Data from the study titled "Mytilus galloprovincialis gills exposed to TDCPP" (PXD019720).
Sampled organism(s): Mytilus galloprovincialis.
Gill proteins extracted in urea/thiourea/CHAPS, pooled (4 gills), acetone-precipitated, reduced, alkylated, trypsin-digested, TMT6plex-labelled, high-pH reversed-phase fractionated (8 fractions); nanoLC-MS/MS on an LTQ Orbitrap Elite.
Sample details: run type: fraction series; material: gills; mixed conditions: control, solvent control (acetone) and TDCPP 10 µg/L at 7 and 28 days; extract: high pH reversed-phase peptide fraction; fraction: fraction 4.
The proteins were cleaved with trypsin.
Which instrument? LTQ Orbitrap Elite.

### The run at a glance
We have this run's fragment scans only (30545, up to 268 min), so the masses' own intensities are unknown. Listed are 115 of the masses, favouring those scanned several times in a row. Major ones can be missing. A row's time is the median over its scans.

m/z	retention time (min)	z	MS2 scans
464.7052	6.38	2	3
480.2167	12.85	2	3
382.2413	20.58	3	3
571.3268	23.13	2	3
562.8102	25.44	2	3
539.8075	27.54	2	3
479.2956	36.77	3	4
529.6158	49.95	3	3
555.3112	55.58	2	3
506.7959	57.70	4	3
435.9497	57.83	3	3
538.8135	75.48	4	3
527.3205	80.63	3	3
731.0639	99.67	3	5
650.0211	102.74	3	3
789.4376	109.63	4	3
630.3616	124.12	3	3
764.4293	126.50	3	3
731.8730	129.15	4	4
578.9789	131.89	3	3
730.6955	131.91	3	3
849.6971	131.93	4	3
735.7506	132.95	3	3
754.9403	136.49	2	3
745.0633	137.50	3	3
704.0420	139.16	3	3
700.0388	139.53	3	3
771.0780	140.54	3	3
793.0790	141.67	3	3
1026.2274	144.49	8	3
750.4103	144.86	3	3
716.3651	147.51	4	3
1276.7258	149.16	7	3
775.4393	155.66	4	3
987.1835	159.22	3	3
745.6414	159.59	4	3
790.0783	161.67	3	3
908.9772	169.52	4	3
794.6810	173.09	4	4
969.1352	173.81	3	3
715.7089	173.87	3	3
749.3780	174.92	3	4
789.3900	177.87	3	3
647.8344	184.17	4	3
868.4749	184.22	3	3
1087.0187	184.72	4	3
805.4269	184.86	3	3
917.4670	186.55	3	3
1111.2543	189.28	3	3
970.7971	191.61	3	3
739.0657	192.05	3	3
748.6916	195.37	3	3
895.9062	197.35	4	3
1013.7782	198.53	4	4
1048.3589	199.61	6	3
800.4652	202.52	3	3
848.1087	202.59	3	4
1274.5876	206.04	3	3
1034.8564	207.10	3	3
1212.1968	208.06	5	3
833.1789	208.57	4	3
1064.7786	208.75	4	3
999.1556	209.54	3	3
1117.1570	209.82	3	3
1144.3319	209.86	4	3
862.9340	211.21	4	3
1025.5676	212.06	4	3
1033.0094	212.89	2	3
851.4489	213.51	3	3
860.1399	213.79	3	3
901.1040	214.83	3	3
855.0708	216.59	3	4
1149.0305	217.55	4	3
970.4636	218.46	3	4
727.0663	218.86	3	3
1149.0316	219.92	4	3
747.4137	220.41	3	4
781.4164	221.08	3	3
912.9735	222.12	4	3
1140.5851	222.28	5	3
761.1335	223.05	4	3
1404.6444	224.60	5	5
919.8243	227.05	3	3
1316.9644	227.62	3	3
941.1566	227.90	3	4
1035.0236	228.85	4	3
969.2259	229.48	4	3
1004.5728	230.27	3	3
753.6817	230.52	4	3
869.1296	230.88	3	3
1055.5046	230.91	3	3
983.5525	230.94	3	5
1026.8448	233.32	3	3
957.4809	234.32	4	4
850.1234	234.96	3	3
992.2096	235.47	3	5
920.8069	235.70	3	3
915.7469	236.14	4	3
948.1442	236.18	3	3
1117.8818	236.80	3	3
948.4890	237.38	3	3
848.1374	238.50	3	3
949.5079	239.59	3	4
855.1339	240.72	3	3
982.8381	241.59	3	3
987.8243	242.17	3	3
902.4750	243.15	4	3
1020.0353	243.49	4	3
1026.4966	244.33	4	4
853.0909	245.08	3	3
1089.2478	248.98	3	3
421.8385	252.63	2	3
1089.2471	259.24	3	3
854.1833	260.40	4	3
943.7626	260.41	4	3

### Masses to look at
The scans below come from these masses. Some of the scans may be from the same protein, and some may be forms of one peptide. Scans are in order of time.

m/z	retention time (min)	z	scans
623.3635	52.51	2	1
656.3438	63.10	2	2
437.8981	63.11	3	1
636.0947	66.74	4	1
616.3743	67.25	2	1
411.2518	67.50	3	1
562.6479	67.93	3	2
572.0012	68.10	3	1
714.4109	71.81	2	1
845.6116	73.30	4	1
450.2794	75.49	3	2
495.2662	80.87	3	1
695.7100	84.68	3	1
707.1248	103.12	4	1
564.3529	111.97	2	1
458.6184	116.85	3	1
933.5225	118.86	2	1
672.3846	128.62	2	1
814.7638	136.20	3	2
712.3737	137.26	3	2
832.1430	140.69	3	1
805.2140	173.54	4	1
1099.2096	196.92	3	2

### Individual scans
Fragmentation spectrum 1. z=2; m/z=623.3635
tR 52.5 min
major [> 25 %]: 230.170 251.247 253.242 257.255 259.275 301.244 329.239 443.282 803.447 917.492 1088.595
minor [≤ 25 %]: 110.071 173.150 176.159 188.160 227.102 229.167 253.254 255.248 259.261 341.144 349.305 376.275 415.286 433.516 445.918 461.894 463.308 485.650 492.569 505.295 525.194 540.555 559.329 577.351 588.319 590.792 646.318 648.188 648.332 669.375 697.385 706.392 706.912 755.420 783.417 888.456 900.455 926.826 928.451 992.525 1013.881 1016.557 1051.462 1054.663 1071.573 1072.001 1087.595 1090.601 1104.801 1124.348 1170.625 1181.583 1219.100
Fragment ions:
m/z 376.275: y1+ +K[TMT6plex]
m/z 463.308: y2+ +S
m/z 577.351: y3+ +N
m/z 706.392: y4+ +E
m/z 803.447: y5+ +P
m/z 917.492: y6+ +N
m/z 329.239: b1+ +[TMT6plex]-V
m/z 443.282: b2+ +N
m/z 669.375: b4+ +PE
m/z 783.417: b5+ +N
m/z 900.455: y6-NH3+
m/z 301.244: a1+
m/z 415.286: a2+
m/z 755.420: a5+
m/z 341.144: internal NPE
m/z 230.170: whole tag
Ranking:
#1 [TMT6plex]-VNPENSK[TMT6plex] [high]
Source protein: Nuclear migration protein nudC (MGAL_10B074680, A0A8B6GXZ3)

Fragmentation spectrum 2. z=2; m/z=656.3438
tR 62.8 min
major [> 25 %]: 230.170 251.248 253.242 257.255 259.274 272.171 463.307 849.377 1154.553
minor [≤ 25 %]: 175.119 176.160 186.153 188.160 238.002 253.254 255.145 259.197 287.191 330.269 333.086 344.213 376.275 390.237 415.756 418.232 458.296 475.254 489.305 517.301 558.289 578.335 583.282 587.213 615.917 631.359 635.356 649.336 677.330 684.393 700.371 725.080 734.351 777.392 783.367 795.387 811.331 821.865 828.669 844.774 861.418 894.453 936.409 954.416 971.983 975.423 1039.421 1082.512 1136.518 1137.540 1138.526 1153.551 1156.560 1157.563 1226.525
Fragment ions:
m/z 376.275: y1+ +K[TMT6plex]
m/z 463.307: y2+ +S
m/z 578.335: y3+ +D
m/z 635.356: y4+ +G
m/z 795.387: y5+ +C[Carbamidomethyl]
m/z 894.453: y6+ +V
m/z 287.191: b1+ +[TMT6plex]-G
m/z 418.232: b2+ +M
m/z 517.301: b3+ +V
m/z 677.330: b4+ +C[Carbamidomethyl]
m/z 734.351: b5+ +G
m/z 849.377: b6+ +D
m/z 936.409: b7+ +S
m/z 259.197: a1+
m/z 390.237: a2+
m/z 489.305: a3+
m/z 649.336: a4+
m/z 333.086: internal C[Carbamidomethyl]GD
m/z 230.170: whole tag
Ranking:
#1 [TMT6plex]-GMVC[Carbamidomethyl]GDSK[TMT6plex] [high]
Source protein: Elongation factor 1-alpha (EF1-alpha, Q6BD10)

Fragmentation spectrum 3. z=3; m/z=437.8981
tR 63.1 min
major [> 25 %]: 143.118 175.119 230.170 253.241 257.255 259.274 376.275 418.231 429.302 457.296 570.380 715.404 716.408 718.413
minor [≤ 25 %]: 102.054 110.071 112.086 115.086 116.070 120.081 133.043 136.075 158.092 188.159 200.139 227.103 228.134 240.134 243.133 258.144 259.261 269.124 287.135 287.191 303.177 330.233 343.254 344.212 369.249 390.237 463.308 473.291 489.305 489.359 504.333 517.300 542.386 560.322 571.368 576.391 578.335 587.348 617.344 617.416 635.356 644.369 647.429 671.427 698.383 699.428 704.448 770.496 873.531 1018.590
Same neutral mass as scan 2, in a different charge state and at about the same time. Shared peaks include that scan's b1+, b2+, b3+, y1+, y2+, y3+ and y4+.
Fragment ions:
m/z 376.275: y1+ +K[TMT6plex]
m/z 463.308: y2+ +S
m/z 578.335: y3+ +D
m/z 635.356: y4+ +G
m/z 287.191: b1+ +[TMT6plex]-G
m/z 418.231: b2+ +M
m/z 517.300: b3+ +V
m/z 560.322: y3-H2O+
m/z 617.344: y4-H2O+
m/z 390.237: a2+
m/z 489.305: a3+
m/z 133.043: immonium C(cam)
m/z 230.170: whole tag
Ranking:
#1 [TMT6plex]-GMVC[Carbamidomethyl]GDSK[TMT6plex] [high]
Source protein: Elongation factor 1-alpha (EF1-alpha, Q6BD10)

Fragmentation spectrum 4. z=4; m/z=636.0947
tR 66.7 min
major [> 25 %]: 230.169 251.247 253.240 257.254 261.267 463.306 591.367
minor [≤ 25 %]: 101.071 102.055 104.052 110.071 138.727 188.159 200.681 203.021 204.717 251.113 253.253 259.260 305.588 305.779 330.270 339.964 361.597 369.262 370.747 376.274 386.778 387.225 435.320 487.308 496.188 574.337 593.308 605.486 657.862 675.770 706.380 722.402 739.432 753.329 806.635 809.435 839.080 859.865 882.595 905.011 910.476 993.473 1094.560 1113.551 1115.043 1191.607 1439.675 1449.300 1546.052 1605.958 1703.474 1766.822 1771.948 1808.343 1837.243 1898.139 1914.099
Fragment ions:
m/z 376.274: y1+ +K[TMT6plex]
m/z 463.306: y2+ +S
m/z 591.367: y3+ +Q
m/z 722.402: y4+ +M
m/z 809.435: y5+ +S
m/z 910.476: y6+ +T
m/z 1094.560: y8+ +PS
m/z 1191.607: y9+ +P
m/z 593.308: b3+ +[TMT6plex]-YAE
m/z 993.473: b6+ +RDE
m/z 574.337: y3-NH3+
m/z 101.071: immonium Q
m/z 102.055: immonium E
m/z 104.052: immonium M
m/z 230.169: whole tag
Ranking:
#1 [TMT6plex]-YAERDEK[TMT6plex]PPSTSMQSK[TMT6plex] [high]
Source protein: LIM domain-binding protein 3 (MGAL_10B062920, A0A8B6DNG4)

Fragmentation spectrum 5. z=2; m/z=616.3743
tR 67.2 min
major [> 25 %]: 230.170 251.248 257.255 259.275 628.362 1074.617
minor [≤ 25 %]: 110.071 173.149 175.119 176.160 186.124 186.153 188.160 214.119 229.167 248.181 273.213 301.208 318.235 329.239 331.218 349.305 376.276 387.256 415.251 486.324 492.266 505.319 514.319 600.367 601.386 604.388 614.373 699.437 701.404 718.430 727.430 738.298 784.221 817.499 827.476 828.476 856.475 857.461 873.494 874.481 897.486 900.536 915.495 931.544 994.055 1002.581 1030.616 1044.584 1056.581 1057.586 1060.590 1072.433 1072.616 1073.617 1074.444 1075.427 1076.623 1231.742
Fragment ions:
m/z 376.276: y1+ +K[TMT6plex]
m/z 505.319: y2+ +E
m/z 604.388: y3+ +V
m/z 718.430: y4+ +N
m/z 817.499: y5+ +V
m/z 931.544: y6+ +N
m/z 301.208: b1+ +[TMT6plex]-A
m/z 415.251: b2+ +N
m/z 514.319: b3+ +V
m/z 628.362: b4+ +N
m/z 727.430: b5+ +V
m/z 856.475: b6+ +E
m/z 701.404: y4-NH3+
m/z 273.213: a1+
m/z 387.256: a2+
m/z 486.324: a3+
m/z 600.367: a4+
m/z 699.437: a5+
m/z 828.476: a6+
m/z 1231.742: precursor+
m/z 230.170: whole tag
Ranking:
#1 [TMT6plex]-ANVNVEK[TMT6plex] [high]
Source protein: Ras-related protein Rab-10 (MGAL_10B063610, A0A8B6E2U8)

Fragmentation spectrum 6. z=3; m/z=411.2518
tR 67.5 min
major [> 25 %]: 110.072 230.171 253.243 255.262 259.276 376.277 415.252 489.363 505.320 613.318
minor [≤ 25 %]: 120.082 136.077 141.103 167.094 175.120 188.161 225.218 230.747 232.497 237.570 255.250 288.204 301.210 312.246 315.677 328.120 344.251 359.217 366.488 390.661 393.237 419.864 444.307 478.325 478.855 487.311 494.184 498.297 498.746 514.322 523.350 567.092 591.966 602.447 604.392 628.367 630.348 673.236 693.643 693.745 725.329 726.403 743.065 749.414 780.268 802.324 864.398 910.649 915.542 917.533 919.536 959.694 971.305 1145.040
The same neutral mass as scan 5, at another charge and at about the same time. Recurring here: that scan's b1+, b2+, b3+, b4+, y1+, y2+ and y3+.
Fragment ions:
m/z 376.277: y1+ +K[TMT6plex]
m/z 505.320: y2+ +E
m/z 604.392: y3+ +V
m/z 301.210: b1+ +[TMT6plex]-A
m/z 415.252: b2+ +N
m/z 514.322: b3+ +V
m/z 628.367: b4+ +N
m/z 487.311: y2-H2O+
m/z 230.171: whole tag
Ranking:
#1 [TMT6plex]-ANVNVEK[TMT6plex] [high]
Source protein: Ras-related protein Rab-10 (MGAL_10B063610, A0A8B6E2U8)

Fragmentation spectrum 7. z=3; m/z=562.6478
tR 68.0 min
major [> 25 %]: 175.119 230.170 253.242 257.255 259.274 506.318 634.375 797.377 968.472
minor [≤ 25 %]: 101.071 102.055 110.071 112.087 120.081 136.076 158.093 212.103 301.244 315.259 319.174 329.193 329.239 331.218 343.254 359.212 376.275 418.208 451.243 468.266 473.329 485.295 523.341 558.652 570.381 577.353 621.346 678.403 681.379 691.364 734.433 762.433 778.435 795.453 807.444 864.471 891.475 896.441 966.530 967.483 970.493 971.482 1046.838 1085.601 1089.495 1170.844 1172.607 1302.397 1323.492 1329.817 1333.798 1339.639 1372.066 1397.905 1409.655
Fragment ions:
m/z 175.119: y1+ +R
m/z 331.218: y2+ +R
m/z 485.295: y4+ +PG
m/z 795.453: y7+ +PNV
m/z 343.254: b1+ +[TMT6plex]-I
m/z 506.318: b2+ +Y
m/z 634.375: b3+ +Q
m/z 762.433: b4+ +Q
m/z 891.475: b5+ +E
m/z 158.093: y1-NH3+
m/z 468.266: y4-NH3+
m/z 681.379: y6-NH3+
m/z 778.435: y7-NH3+
m/z 315.259: a1+
m/z 734.433: a4+
m/z 621.346: internal PNVPGR
m/z 101.071: immonium Q
m/z 102.055: immonium E
m/z 112.087: immonium R-NH3
m/z 136.076: immonium Y
m/z 230.170: whole tag
Ranking:
#1 [TMT6plex]-IYQQEPNVPGRR [high]
Source protein: Thyroglobulin type-1 domain-containing protein (MGAL_10B089008, A0A8B6C4T2)

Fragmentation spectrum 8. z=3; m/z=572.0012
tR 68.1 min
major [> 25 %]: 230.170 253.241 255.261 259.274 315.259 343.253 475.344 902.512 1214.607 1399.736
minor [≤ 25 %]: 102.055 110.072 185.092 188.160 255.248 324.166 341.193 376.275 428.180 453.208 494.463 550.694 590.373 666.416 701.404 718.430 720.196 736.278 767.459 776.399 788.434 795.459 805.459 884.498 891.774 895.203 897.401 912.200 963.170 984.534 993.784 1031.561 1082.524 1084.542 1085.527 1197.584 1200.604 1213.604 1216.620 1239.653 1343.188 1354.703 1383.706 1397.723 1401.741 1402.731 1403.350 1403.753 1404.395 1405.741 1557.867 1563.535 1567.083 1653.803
Fragment ions:
m/z 376.275: y1+ +K[TMT6plex]
m/z 475.344: y2+ +V
m/z 590.373: y3+ +D
m/z 718.430: y4+ +Q
m/z 805.459: y5+ +S
m/z 902.512: y6+ +P
m/z 1031.561: y7+ +E
m/z 343.253: b1+ +[TMT6plex]-I
m/z 1239.653: b9+
m/z 701.404: y4-NH3+
m/z 788.434: y5-NH3+
m/z 884.498: y6-H2O+
m/z 1354.703: y10-NH3+
m/z 666.416: b4-NH3+
m/z 795.459: b5-NH3+
m/z 315.259: a1+
m/z 341.193: internal PSR
m/z 428.180: internal PSQD
m/z 102.055: immonium E
m/z 230.170: whole tag
Ranking:
#1 [TMT6plex]-IPSREPSQDVK[TMT6plex] [high]
Source protein: Coiled-coil-helix-coiled-coil-helix domain-containing protein 3, mitochondrial (MGAL_10B029209, A0A8B6HGJ1)

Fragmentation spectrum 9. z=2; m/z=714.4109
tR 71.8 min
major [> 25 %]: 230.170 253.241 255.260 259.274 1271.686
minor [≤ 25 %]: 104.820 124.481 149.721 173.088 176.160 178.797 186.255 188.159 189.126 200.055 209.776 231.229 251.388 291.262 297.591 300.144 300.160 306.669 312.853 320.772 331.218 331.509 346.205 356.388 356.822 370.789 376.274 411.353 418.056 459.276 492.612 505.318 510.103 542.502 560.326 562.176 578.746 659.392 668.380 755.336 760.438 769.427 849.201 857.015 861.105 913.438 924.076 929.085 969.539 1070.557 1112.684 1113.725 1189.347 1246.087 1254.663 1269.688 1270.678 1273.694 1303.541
Fragment ions:
m/z 376.274: y1+ +K[TMT6plex]
m/z 505.318: y2+ +E
m/z 668.380: y3+ +Y
m/z 769.427: y4+ +T
m/z 969.539: y6+ +TV
m/z 331.218: b1+ +[TMT6plex]-T
m/z 459.276: b2+ +Q
m/z 560.326: b3+ +T
m/z 659.392: b4+ +V
m/z 760.438: b5+ +T
m/z 230.170: whole tag
Ranking:
#1 [TMT6plex]-TQTVTYEK[TMT6plex] [high]
Source protein: Erythrocyte membrane protein band 4.1 (MGAL_10B088101, A0A8B6FR37)

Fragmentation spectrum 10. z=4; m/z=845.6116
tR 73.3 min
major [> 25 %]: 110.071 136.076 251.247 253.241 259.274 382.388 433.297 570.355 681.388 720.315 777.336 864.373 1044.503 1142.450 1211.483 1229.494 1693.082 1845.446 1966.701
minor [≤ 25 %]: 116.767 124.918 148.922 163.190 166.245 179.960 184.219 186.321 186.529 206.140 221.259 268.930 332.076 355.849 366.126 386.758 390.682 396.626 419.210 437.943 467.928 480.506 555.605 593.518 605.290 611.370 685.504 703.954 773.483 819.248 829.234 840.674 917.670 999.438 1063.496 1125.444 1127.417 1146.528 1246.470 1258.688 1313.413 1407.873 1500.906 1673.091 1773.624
Fragment ions:
m/z 433.297: y2+ +GK[TMT6plex]
m/z 570.355: y3+ +H
m/z 1044.503: y7+
m/z 605.290: b3+ +[TMT6plex]-C[Carbamidomethyl]TN
m/z 720.315: b4+ +D
m/z 777.336: b5+ +G
m/z 864.373: b6+ +S
m/z 1142.450: b8+ +YD
m/z 1229.494: b9+ +S
m/z 681.388: y4-NH3+
m/z 1125.444: b8-NH3+
m/z 1211.483: b9-H2O+
m/z 366.126: internal SYD
m/z 110.071: immonium H
m/z 136.076: immonium Y
Ranking:
#1 [TMT6plex]-C[Carbamidomethyl]TNDGSYDSIQC[Carbamidomethyl]TGSHC[Carbamidomethyl]YC[Carbamidomethyl]ADQHGK[TMT6plex] [fairly high]
Source protein: Thyroglobulin type-1 domain-containing protein (MGAL_10B089008, A0A8B6C4T2)

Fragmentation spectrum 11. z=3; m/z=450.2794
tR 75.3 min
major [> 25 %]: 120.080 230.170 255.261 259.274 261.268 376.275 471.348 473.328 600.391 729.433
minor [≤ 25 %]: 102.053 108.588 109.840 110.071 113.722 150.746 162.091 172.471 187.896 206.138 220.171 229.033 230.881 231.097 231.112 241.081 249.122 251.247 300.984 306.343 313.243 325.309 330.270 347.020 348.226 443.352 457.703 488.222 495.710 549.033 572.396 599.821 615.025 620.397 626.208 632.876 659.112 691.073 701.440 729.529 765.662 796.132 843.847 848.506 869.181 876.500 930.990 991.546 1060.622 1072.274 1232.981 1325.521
Fragment ions:
m/z 376.275: y1+ +K[TMT6plex]
m/z 473.328: y2+ +P
m/z 620.397: y3+ +F
m/z 471.348: b2+ +K[TMT6plex]L
m/z 600.391: b3+ +E
m/z 729.433: b4+ +E
m/z 876.500: b5+ +F
m/z 330.270: a1+
m/z 443.352: a2+
m/z 572.396: a3+
m/z 701.440: a4+
m/z 848.506: a5+
m/z 102.053: immonium E
m/z 120.080: immonium F
m/z 230.170: whole tag
Ranking:
#1 K[TMT6plex]LEEFPK[TMT6plex] [medium]
Source protein: Elongation factor 1-alpha (EF1-alpha, Q6BD10), if the peptide is right

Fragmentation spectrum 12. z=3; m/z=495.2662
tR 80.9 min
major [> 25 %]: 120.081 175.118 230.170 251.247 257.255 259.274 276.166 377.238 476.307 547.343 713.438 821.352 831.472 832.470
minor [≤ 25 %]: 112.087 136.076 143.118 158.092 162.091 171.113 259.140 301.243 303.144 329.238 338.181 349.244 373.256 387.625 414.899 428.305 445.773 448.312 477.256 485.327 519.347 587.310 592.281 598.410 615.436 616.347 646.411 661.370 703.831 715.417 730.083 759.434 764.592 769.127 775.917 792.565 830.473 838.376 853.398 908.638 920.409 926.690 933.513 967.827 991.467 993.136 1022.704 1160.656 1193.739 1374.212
Fragment ions:
m/z 175.118: y1+ +R
m/z 838.376: y6+
m/z 377.238: b1+ +[TMT6plex]-F
m/z 476.307: b2+ +V
m/z 547.343: b3+ +A
m/z 646.411: b4+ +V
m/z 158.092: y1-NH3+
m/z 477.256: y3-NH3+
m/z 592.281: y4-NH3+
m/z 821.352: y6-NH3+
m/z 349.244: a1+
m/z 448.312: a2+
m/z 519.347: a3+
m/z 112.087: immonium R-NH3
m/z 120.081: immonium F
m/z 136.076: immonium Y
m/z 230.170: whole tag
Ranking:
#1 [TMT6plex]-FVAVNDDYRR [medium]
Source protein: Protein phosphatase 1 regulatory subunit 32 (MGAL_10B083336, A0A8B6DUH0), if the peptide is right

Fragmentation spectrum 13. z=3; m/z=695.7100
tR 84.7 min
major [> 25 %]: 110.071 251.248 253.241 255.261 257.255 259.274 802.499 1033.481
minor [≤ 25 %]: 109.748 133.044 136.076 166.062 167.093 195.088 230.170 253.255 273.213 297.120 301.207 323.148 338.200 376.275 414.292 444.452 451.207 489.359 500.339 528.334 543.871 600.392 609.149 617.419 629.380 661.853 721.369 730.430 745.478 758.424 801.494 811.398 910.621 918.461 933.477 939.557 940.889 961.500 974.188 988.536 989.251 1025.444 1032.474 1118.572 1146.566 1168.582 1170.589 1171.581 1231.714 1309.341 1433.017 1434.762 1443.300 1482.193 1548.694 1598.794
Fragment ions:
m/z 376.275: y1+ +K[TMT6plex]
m/z 489.359: y2+ +L
m/z 617.419: y3+ +Q
m/z 745.478: y4+ +Q
m/z 802.499: y5+ +G
m/z 939.557: y6+ +H
m/z 301.207: b1+ +[TMT6plex]-A
m/z 414.292: b2+ +I
m/z 528.334: b3+ +N
m/z 629.380: b4+ +T
m/z 758.424: b5+ +E
m/z 918.461: b6+ +C[Carbamidomethyl]
m/z 1033.481: b7+ +D
m/z 1146.566: b8+ +I
m/z 600.392: y3-NH3+
m/z 273.213: a1+
m/z 500.339: a3+
m/z 730.430: a5+
m/z 1118.572: a8+
m/z 167.093: internal HG-CO
m/z 195.088: internal HG
m/z 323.148: internal HGQ
m/z 451.207: internal HGQQ
m/z 110.071: immonium H
m/z 133.044: immonium C(cam)
m/z 230.170: whole tag
Ranking:
#1 [TMT6plex]-AINTEC[Carbamidomethyl]DIHGQQLK[TMT6plex] [high]
Source protein: B box-type domain-containing protein (MGAL_10B005205, A0A8B6CG02)

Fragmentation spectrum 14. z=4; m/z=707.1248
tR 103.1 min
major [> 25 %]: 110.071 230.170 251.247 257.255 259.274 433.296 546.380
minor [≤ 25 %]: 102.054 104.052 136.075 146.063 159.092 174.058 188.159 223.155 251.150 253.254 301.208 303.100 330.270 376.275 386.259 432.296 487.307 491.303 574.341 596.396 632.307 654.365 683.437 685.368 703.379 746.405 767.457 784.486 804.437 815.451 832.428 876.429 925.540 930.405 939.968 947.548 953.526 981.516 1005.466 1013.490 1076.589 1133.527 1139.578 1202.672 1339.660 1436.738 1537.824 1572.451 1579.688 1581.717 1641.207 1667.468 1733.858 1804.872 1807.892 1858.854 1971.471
Fragment ions:
m/z 376.275: y1+ +K[TMT6plex]
m/z 433.296: y2+ +G
m/z 546.380: y3+ +L
m/z 683.437: y4+ +H
m/z 784.486: y5+ +T
m/z 947.548: y6+ +Y
m/z 1076.589: y7+ +E
m/z 174.058: b1+ +[Acetyl]-M
m/z 303.100: b2+ +E
m/z 876.429: b5+ +SEK[TMT6plex]
m/z 1005.466: b6+ +E
m/z 1133.527: b7+ +Q
m/z 939.968: b11++
m/z 767.457: y5-NH3+
m/z 146.063: a1+
m/z 574.341: internal SEK[TMT6plex]
m/z 703.379: internal ESEK[TMT6plex]
m/z 746.405: internal C[Carbamidomethyl]K[TMT6plex]VE
m/z 102.054: immonium E
m/z 104.052: immonium M
m/z 110.071: immonium H
m/z 136.075: immonium Y
m/z 230.170: whole tag
Ranking:
#1 [Acetyl]-MESEK[TMT6plex]EQC[Carbamidomethyl]K[TMT6plex]VEYTHLGK[TMT6plex] [high]
Source protein: NADP-dependent oxidoreductase domain-containing protein (MGAL_10B063621, A0A8B6GN13)

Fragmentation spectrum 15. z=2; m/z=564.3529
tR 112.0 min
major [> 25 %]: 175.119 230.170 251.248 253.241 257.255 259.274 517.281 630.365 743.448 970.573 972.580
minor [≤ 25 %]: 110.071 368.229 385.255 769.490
Fragment ions:
m/z 175.119: y1+ +R
m/z 385.255: y3+ +PL
m/z 769.490: y7+
m/z 517.281: b3+ +[TMT6plex]-EGT
m/z 630.365: b4+ +L
m/z 743.448: b5+ +I
m/z 368.229: y3-NH3+
m/z 230.170: whole tag
Ranking:
#1 [TMT6plex]-EGTLIPLR [high]
Source protein: Thioredoxin-like protein 1 (MGAL_10B070038, A0A8B6BNP8)

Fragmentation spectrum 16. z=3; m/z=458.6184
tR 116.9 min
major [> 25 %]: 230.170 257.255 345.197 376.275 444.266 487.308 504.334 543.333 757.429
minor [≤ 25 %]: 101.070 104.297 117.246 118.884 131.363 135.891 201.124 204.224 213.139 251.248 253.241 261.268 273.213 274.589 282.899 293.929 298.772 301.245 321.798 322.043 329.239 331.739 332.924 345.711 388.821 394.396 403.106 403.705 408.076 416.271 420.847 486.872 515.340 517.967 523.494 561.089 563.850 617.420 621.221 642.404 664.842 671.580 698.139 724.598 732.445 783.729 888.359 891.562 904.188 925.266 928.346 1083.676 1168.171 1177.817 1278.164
Fragment ions:
m/z 376.275: y1+ +K[TMT6plex]
m/z 504.334: y2+ +Q
m/z 617.420: y3+ +I
m/z 732.445: y4+ +D
m/z 345.197: b1+ +[TMT6plex]-D
m/z 444.266: b2+ +V
m/z 543.333: b3+ +V
m/z 642.404: b4+ +V
m/z 757.429: b5+ +D
m/z 487.308: y2-NH3+
m/z 416.271: a2+
m/z 515.340: a3+
m/z 101.070: immonium Q
m/z 230.170: whole tag
Ranking:
#1 [TMT6plex]-DVVVDIQK[TMT6plex] [high]
Source protein: Nuclear migration protein nudC (MGAL_10B074680, A0A8B6GXZ3)

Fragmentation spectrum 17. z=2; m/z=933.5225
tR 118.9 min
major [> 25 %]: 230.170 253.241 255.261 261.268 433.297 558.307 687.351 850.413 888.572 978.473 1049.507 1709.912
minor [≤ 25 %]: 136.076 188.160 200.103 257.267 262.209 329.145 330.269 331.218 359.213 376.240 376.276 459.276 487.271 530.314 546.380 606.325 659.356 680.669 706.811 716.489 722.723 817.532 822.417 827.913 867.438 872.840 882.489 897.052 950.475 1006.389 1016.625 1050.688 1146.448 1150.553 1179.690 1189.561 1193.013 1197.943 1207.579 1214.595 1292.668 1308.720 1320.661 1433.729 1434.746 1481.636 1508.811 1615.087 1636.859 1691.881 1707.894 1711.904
Fragment ions:
m/z 376.276: y1+ +K[TMT6plex]
m/z 433.297: y2+ +G
m/z 546.380: y3+ +I
m/z 716.489: y5+ +GL
m/z 817.532: y6+ +T
m/z 888.572: y7+ +A
m/z 1016.625: y8+ +Q
m/z 1179.690: y9+ +Y
m/z 359.213: b1+ +[TMT6plex]-E
m/z 487.271: b2+ +Q
m/z 558.307: b3+ +A
m/z 687.351: b4+ +E
m/z 850.413: b5+ +Y
m/z 978.473: b6+ +Q
m/z 1049.507: b7+ +A
m/z 1150.553: b8+ +T
m/z 1207.579: b9+ +G
m/z 1320.661: b10+ +L
m/z 1189.561: b9-H2O+
m/z 331.218: a1+
m/z 459.276: a2+
m/z 530.314: a3+
m/z 659.356: a4+
m/z 822.417: a5+
m/z 950.475: a6+
m/z 1292.668: a10+
m/z 200.103: internal QA
m/z 329.145: internal QAE
m/z 136.076: immonium Y
m/z 230.170: whole tag
Ranking:
#1 [TMT6plex]-EQAEYQATGLIGK[TMT6plex] [high]
Source protein: Thyroglobulin type-1 domain-containing protein (MGAL_10B089008, A0A8B6C4T2)

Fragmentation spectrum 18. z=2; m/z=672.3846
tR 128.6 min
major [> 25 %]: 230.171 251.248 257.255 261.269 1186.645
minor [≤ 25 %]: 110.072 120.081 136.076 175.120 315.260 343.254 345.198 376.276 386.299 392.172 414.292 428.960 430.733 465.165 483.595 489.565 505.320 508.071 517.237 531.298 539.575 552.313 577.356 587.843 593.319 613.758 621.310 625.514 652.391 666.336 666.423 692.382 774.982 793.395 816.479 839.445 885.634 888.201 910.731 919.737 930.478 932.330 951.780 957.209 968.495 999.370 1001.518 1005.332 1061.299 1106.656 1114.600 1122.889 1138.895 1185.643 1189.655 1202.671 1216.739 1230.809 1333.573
Fragment ions:
m/z 376.276: y1+ +K[TMT6plex]
m/z 505.320: y2+ +E
m/z 652.391: y3+ +F
m/z 930.478: y5+ +YD
m/z 1001.518: y6+ +A
m/z 343.254: b1+ +[TMT6plex]-L
m/z 414.292: b2+ +A
m/z 577.356: b3+ +Y
m/z 692.382: b4+ +D
m/z 839.445: b5+ +F
m/z 968.495: b6+ +E
m/z 315.260: a1+
m/z 386.299: a2+
m/z 120.081: immonium F
m/z 136.076: immonium Y
m/z 230.171: whole tag
Ranking:
#1 [TMT6plex]-LAYDFEK[TMT6plex] [high]
Source protein: NADP-dependent oxidoreductase domain-containing protein (MGAL_10B063621, A0A8B6GN13)

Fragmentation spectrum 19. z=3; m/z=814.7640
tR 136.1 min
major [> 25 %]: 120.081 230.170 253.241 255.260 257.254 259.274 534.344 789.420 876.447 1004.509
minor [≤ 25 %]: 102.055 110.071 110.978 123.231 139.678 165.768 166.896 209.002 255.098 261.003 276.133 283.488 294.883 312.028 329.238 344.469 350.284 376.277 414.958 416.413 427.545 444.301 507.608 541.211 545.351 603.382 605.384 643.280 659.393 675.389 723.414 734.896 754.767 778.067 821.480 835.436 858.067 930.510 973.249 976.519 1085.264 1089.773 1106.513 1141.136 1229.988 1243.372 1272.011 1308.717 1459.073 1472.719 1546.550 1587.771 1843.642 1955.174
Fragment ions:
m/z 376.277: y1+ +K[TMT6plex]
m/z 534.344: y3+ +GT
m/z 605.384: y4+ +A
m/z 444.301: b2+ +[TMT6plex]-TI
m/z 545.351: b3+ +T
m/z 789.420: b5+ +ED
m/z 876.447: b6+ +S
m/z 1004.509: b7+ +Q
m/z 976.519: a7+
m/z 102.055: immonium E
m/z 120.081: immonium F
m/z 230.170: whole tag
Ranking:
#1 [TMT6plex]-TITEDSQFQTELTNAGTK[TMT6plex] [fairly high]
Source protein: Thioredoxin-like protein 1 (MGAL_10B070038, A0A8B6BNP8)

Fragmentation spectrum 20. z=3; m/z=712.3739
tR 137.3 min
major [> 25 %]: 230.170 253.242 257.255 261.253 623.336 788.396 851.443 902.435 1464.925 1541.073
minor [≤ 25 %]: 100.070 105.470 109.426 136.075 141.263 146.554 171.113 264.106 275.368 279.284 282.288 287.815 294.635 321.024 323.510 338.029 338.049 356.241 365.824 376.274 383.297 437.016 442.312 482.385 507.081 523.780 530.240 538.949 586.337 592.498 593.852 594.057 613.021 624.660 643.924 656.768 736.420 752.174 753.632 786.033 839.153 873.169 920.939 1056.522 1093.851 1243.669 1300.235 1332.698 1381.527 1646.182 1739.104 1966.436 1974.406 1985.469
Fragment ions:
m/z 376.274: y1+ +K[TMT6plex]
m/z 623.336: y3+ +C[Carbamidomethyl]S
m/z 736.420: y4+ +I
m/z 851.443: y5+ +D
m/z 586.337: b3+ +[TMT6plex]-LDQ
m/z 788.396: b5+ +SD
m/z 902.435: b6+ +N
m/z 230.170: whole tag
Ranking:
#1 [TMT6plex]-LDQSDNPTLADIC[Carbamidomethyl]SK[TMT6plex] [high]
Source protein: Protein phosphatase 1 regulatory subunit 32 (MGAL_10B083336, A0A8B6DUH0)

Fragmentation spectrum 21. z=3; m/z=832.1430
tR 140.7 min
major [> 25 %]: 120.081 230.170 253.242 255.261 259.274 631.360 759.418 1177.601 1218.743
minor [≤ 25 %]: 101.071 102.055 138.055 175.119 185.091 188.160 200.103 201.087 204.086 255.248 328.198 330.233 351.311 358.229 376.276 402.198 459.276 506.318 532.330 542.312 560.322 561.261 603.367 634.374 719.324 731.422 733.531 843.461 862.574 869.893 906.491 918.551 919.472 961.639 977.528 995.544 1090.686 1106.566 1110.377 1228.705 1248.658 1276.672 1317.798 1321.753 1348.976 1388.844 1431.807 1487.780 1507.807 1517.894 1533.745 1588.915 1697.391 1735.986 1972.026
Fragment ions:
m/z 376.276: y1+ +K[TMT6plex]
m/z 733.531: y2+ +K[TMT6plex]
m/z 862.574: y3+ +E
m/z 961.639: y4+ +V
m/z 1090.686: y5+ +E
m/z 1218.743: y6+ +Q
m/z 1317.798: y7+ +V
m/z 1388.844: y8+ +A
m/z 1517.894: y9+ +E
m/z 1588.915: y10+ +A
m/z 1735.986: y11+ +F
m/z 358.229: b1+ +[TMT6plex]-Q
m/z 459.276: b2+ +T
m/z 560.322: b3+ +T
m/z 631.360: b4+ +A
m/z 759.418: b5+ +Q
m/z 906.491: b6+ +F
m/z 977.528: b7+ +A
m/z 1106.566: b8+ +E
m/z 1177.601: b9+ +A
m/z 1276.672: b10+ +V
m/z 542.312: b3-H2O+
m/z 330.233: a1+
m/z 532.330: a3+
m/z 603.367: a4+
m/z 731.422: a5+
m/z 200.103: internal AQ
m/z 201.087: internal AE
m/z 402.198: internal TTAQ
m/z 101.071: immonium Q
m/z 102.055: immonium E
m/z 120.081: immonium F
m/z 230.170: whole tag
Ranking:
#1 [TMT6plex]-QTTAQFAEAVQEVEK[TMT6plex]K[TMT6plex] [high]
Source protein: Coiled-coil-helix-coiled-coil-helix domain-containing protein 3, mitochondrial (MGAL_10B029209, A0A8B6HGJ1)

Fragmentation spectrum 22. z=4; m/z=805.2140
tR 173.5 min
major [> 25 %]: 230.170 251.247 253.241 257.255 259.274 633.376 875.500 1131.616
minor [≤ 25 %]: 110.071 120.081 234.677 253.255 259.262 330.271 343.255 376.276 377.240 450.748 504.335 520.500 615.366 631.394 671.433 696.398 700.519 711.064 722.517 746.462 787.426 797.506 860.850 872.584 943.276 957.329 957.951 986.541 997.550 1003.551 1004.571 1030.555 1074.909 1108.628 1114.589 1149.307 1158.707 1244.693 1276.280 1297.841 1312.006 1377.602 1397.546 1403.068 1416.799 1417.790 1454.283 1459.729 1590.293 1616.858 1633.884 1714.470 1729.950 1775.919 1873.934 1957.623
Fragment ions:
m/z 376.276: y1+ +K[TMT6plex]
m/z 504.335: y2+ +Q
m/z 633.376: y3+ +E
m/z 746.462: y4+ +I
m/z 875.500: y5+ +E
m/z 1003.551: y6+ +Q
m/z 1131.616: y7+ +Q
m/z 1244.693: y8+ +I
m/z 1030.555: y13++
m/z 343.255: b1+ +[TMT6plex]-I
m/z 700.519: b2+ +K[TMT6plex]
m/z 1158.707: b6+
m/z 1416.799: b8+ +EE
m/z 1616.858: b10+ +AE
m/z 696.398: b12+++ +K[TMT6plex]I
m/z 615.366: y3-H2O+
m/z 986.541: y6-NH3+
m/z 1114.589: y7-NH3+
m/z 230.170: whole tag
m/z 1417.790: b8+ isotope
Ranking:
#1 [TMT6plex]-IK[TMT6plex]EITDEEAEK[TMT6plex]IQQEIEQK[TMT6plex] [high]
Source protein: Nuclear migration protein nudC (MGAL_10B074680, A0A8B6GXZ3)

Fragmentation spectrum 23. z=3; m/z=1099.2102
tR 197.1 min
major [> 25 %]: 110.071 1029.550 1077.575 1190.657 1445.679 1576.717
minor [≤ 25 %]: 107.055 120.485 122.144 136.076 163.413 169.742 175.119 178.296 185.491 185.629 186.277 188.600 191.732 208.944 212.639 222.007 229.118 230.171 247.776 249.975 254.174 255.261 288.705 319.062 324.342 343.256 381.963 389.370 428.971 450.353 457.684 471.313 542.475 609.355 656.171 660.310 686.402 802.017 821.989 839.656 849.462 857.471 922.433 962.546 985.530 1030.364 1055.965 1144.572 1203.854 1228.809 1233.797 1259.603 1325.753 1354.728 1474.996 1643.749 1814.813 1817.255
Fragment ions:
m/z 175.119: y1+ +R
m/z 857.471: y7+
m/z 1029.550: y9+ +AT
m/z 1144.572: y10+ +D
m/z 1259.603: y11+ +D
m/z 1445.679: y12+ +W
m/z 1576.717: y13+ +M
m/z 1814.813: y15+ +TH
m/z 343.256: b1+ +[TMT6plex]-L
m/z 471.313: b2+ +Q
m/z 686.402: b4+ +TN
m/z 849.462: b5+ +Y
m/z 962.546: b6+ +I
m/z 1077.575: b7+ +D
m/z 1190.657: b8+ +L
m/z 229.118: internal ID
m/z 110.071: immonium H
m/z 136.076: immonium Y
m/z 230.171: whole tag
Ranking:
#1 [TMT6plex]-LQTNYIDLYQTHMWDDATPIEETLR [high]
Source protein: NADP-dependent oxidoreductase domain-containing protein (MGAL_10B063621, A0A8B6GN13)

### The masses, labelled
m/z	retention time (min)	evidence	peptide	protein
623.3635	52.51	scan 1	[TMT6plex]-VNPENSK[TMT6plex]	Nuclear migration protein nudC (A0A8B6GXZ3)
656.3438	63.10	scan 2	[TMT6plex]-GMVC[Carbamidomethyl]GDSK[TMT6plex]	EF1-alpha
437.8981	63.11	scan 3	[TMT6plex]-GMVC[Carbamidomethyl]GDSK[TMT6plex]	EF1-alpha
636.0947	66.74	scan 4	[TMT6plex]-YAERDEK[TMT6plex]PPSTSMQSK[TMT6plex]	LIM domain-binding protein 3 (A0A8B6DNG4)
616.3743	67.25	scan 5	[TMT6plex]-ANVNVEK[TMT6plex]	Ras-related protein Rab-10 (A0A8B6E2U8)
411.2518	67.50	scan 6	[TMT6plex]-ANVNVEK[TMT6plex]	Ras-related protein Rab-10 (A0A8B6E2U8)
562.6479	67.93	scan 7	[TMT6plex]-IYQQEPNVPGRR	Thyroglobulin type-1 domain-containing protein (A0A8B6C4T2)
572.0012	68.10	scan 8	[TMT6plex]-IPSREPSQDVK[TMT6plex]	Coiled-coil-helix-coiled-coil-helix domain-containing protein 3, mitochondrial (A0A8B6HGJ1)
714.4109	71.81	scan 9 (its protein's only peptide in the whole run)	[TMT6plex]-TQTVTYEK[TMT6plex]	Erythrocyte membrane protein band 4.1 (A0A8B6FR37) (rests on one peptide)
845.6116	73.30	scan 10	[TMT6plex]-C[Carbamidomethyl]TNDGSYDSIQC[Carbamidomethyl]TGSHC[Carbamidomethyl]YC[Carbamidomethyl]ADQHGK[TMT6plex]	Thyroglobulin type-1 domain-containing protein (A0A8B6C4T2)
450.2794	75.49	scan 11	K[TMT6plex]LEEFPK[TMT6plex] (uncertain)	EF1-alpha, if the peptide is right
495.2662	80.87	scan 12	[TMT6plex]-FVAVNDDYRR (uncertain)	Protein phosphatase 1 regulatory subunit 32 (A0A8B6DUH0), if the peptide is right
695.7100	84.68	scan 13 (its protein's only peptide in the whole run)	[TMT6plex]-AINTEC[Carbamidomethyl]DIHGQQLK[TMT6plex]	B box-type domain-containing protein (A0A8B6CG02) (rests on one peptide)
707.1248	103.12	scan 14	[Acetyl]-MESEK[TMT6plex]EQC[Carbamidomethyl]K[TMT6plex]VEYTHLGK[TMT6plex]	NADP-dependent oxidoreductase domain-containing protein (A0A8B6GN13)
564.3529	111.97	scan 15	[TMT6plex]-EGTLIPLR	Thioredoxin-like protein 1 (A0A8B6BNP8)
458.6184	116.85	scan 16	[TMT6plex]-DVVVDIQK[TMT6plex]	Nuclear migration protein nudC (A0A8B6GXZ3)
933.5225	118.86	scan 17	[TMT6plex]-EQAEYQATGLIGK[TMT6plex]	Thyroglobulin type-1 domain-containing protein (A0A8B6C4T2)
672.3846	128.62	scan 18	[TMT6plex]-LAYDFEK[TMT6plex]	NADP-dependent oxidoreductase domain-containing protein (A0A8B6GN13)
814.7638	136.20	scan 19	[TMT6plex]-TITEDSQFQTELTNAGTK[TMT6plex]	Thioredoxin-like protein 1 (A0A8B6BNP8)
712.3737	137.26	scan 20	[TMT6plex]-LDQSDNPTLADIC[Carbamidomethyl]SK[TMT6plex]	Protein phosphatase 1 regulatory subunit 32 (A0A8B6DUH0)
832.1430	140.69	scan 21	[TMT6plex]-QTTAQFAEAVQEVEK[TMT6plex]K[TMT6plex]	Coiled-coil-helix-coiled-coil-helix domain-containing protein 3, mitochondrial (A0A8B6HGJ1)
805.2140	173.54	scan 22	[TMT6plex]-IK[TMT6plex]EITDEEAEK[TMT6plex]IQQEIEQK[TMT6plex]	Nuclear migration protein nudC (A0A8B6GXZ3)
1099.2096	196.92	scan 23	[TMT6plex]-LQTNYIDLYQTHMWDDATPIEETLR	NADP-dependent oxidoreductase domain-containing protein (A0A8B6GN13)

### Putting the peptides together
- Scans 1, 16 and 22: 3 peptides of Nuclear migration protein nudC (MGAL_10B074680, A0A8B6GXZ3). These scans cover residues 105-123, 199-206 and 271-277 of its 333 residues.
- Scans 7, 10 and 17: 3 peptides of Thyroglobulin type-1 domain-containing protein (MGAL_10B089008, A0A8B6C4T2). These scans cover residues 38-49, 99-111 and 247-271 of its 288 residues.
- Scans 8 and 21: 2 peptides of Coiled-coil-helix-coiled-coil-helix domain-containing protein 3, mitochondrial (MGAL_10B029209, A0A8B6HGJ1). These scans cover residues 61-71 and 94-109 of its 163 residues.
- Scans 14, 18 and 23: 3 peptides of NADP-dependent oxidoreductase domain-containing protein (MGAL_10B063621, A0A8B6GN13). These scans cover residues 1-17, 131-155 and 251-257 of its 375 residues.
- Scans 15 and 19: 2 peptides of Thioredoxin-like protein 1 (MGAL_10B070038, A0A8B6BNP8). These scans cover residues 5-22 and 225-232 of its 287 residues.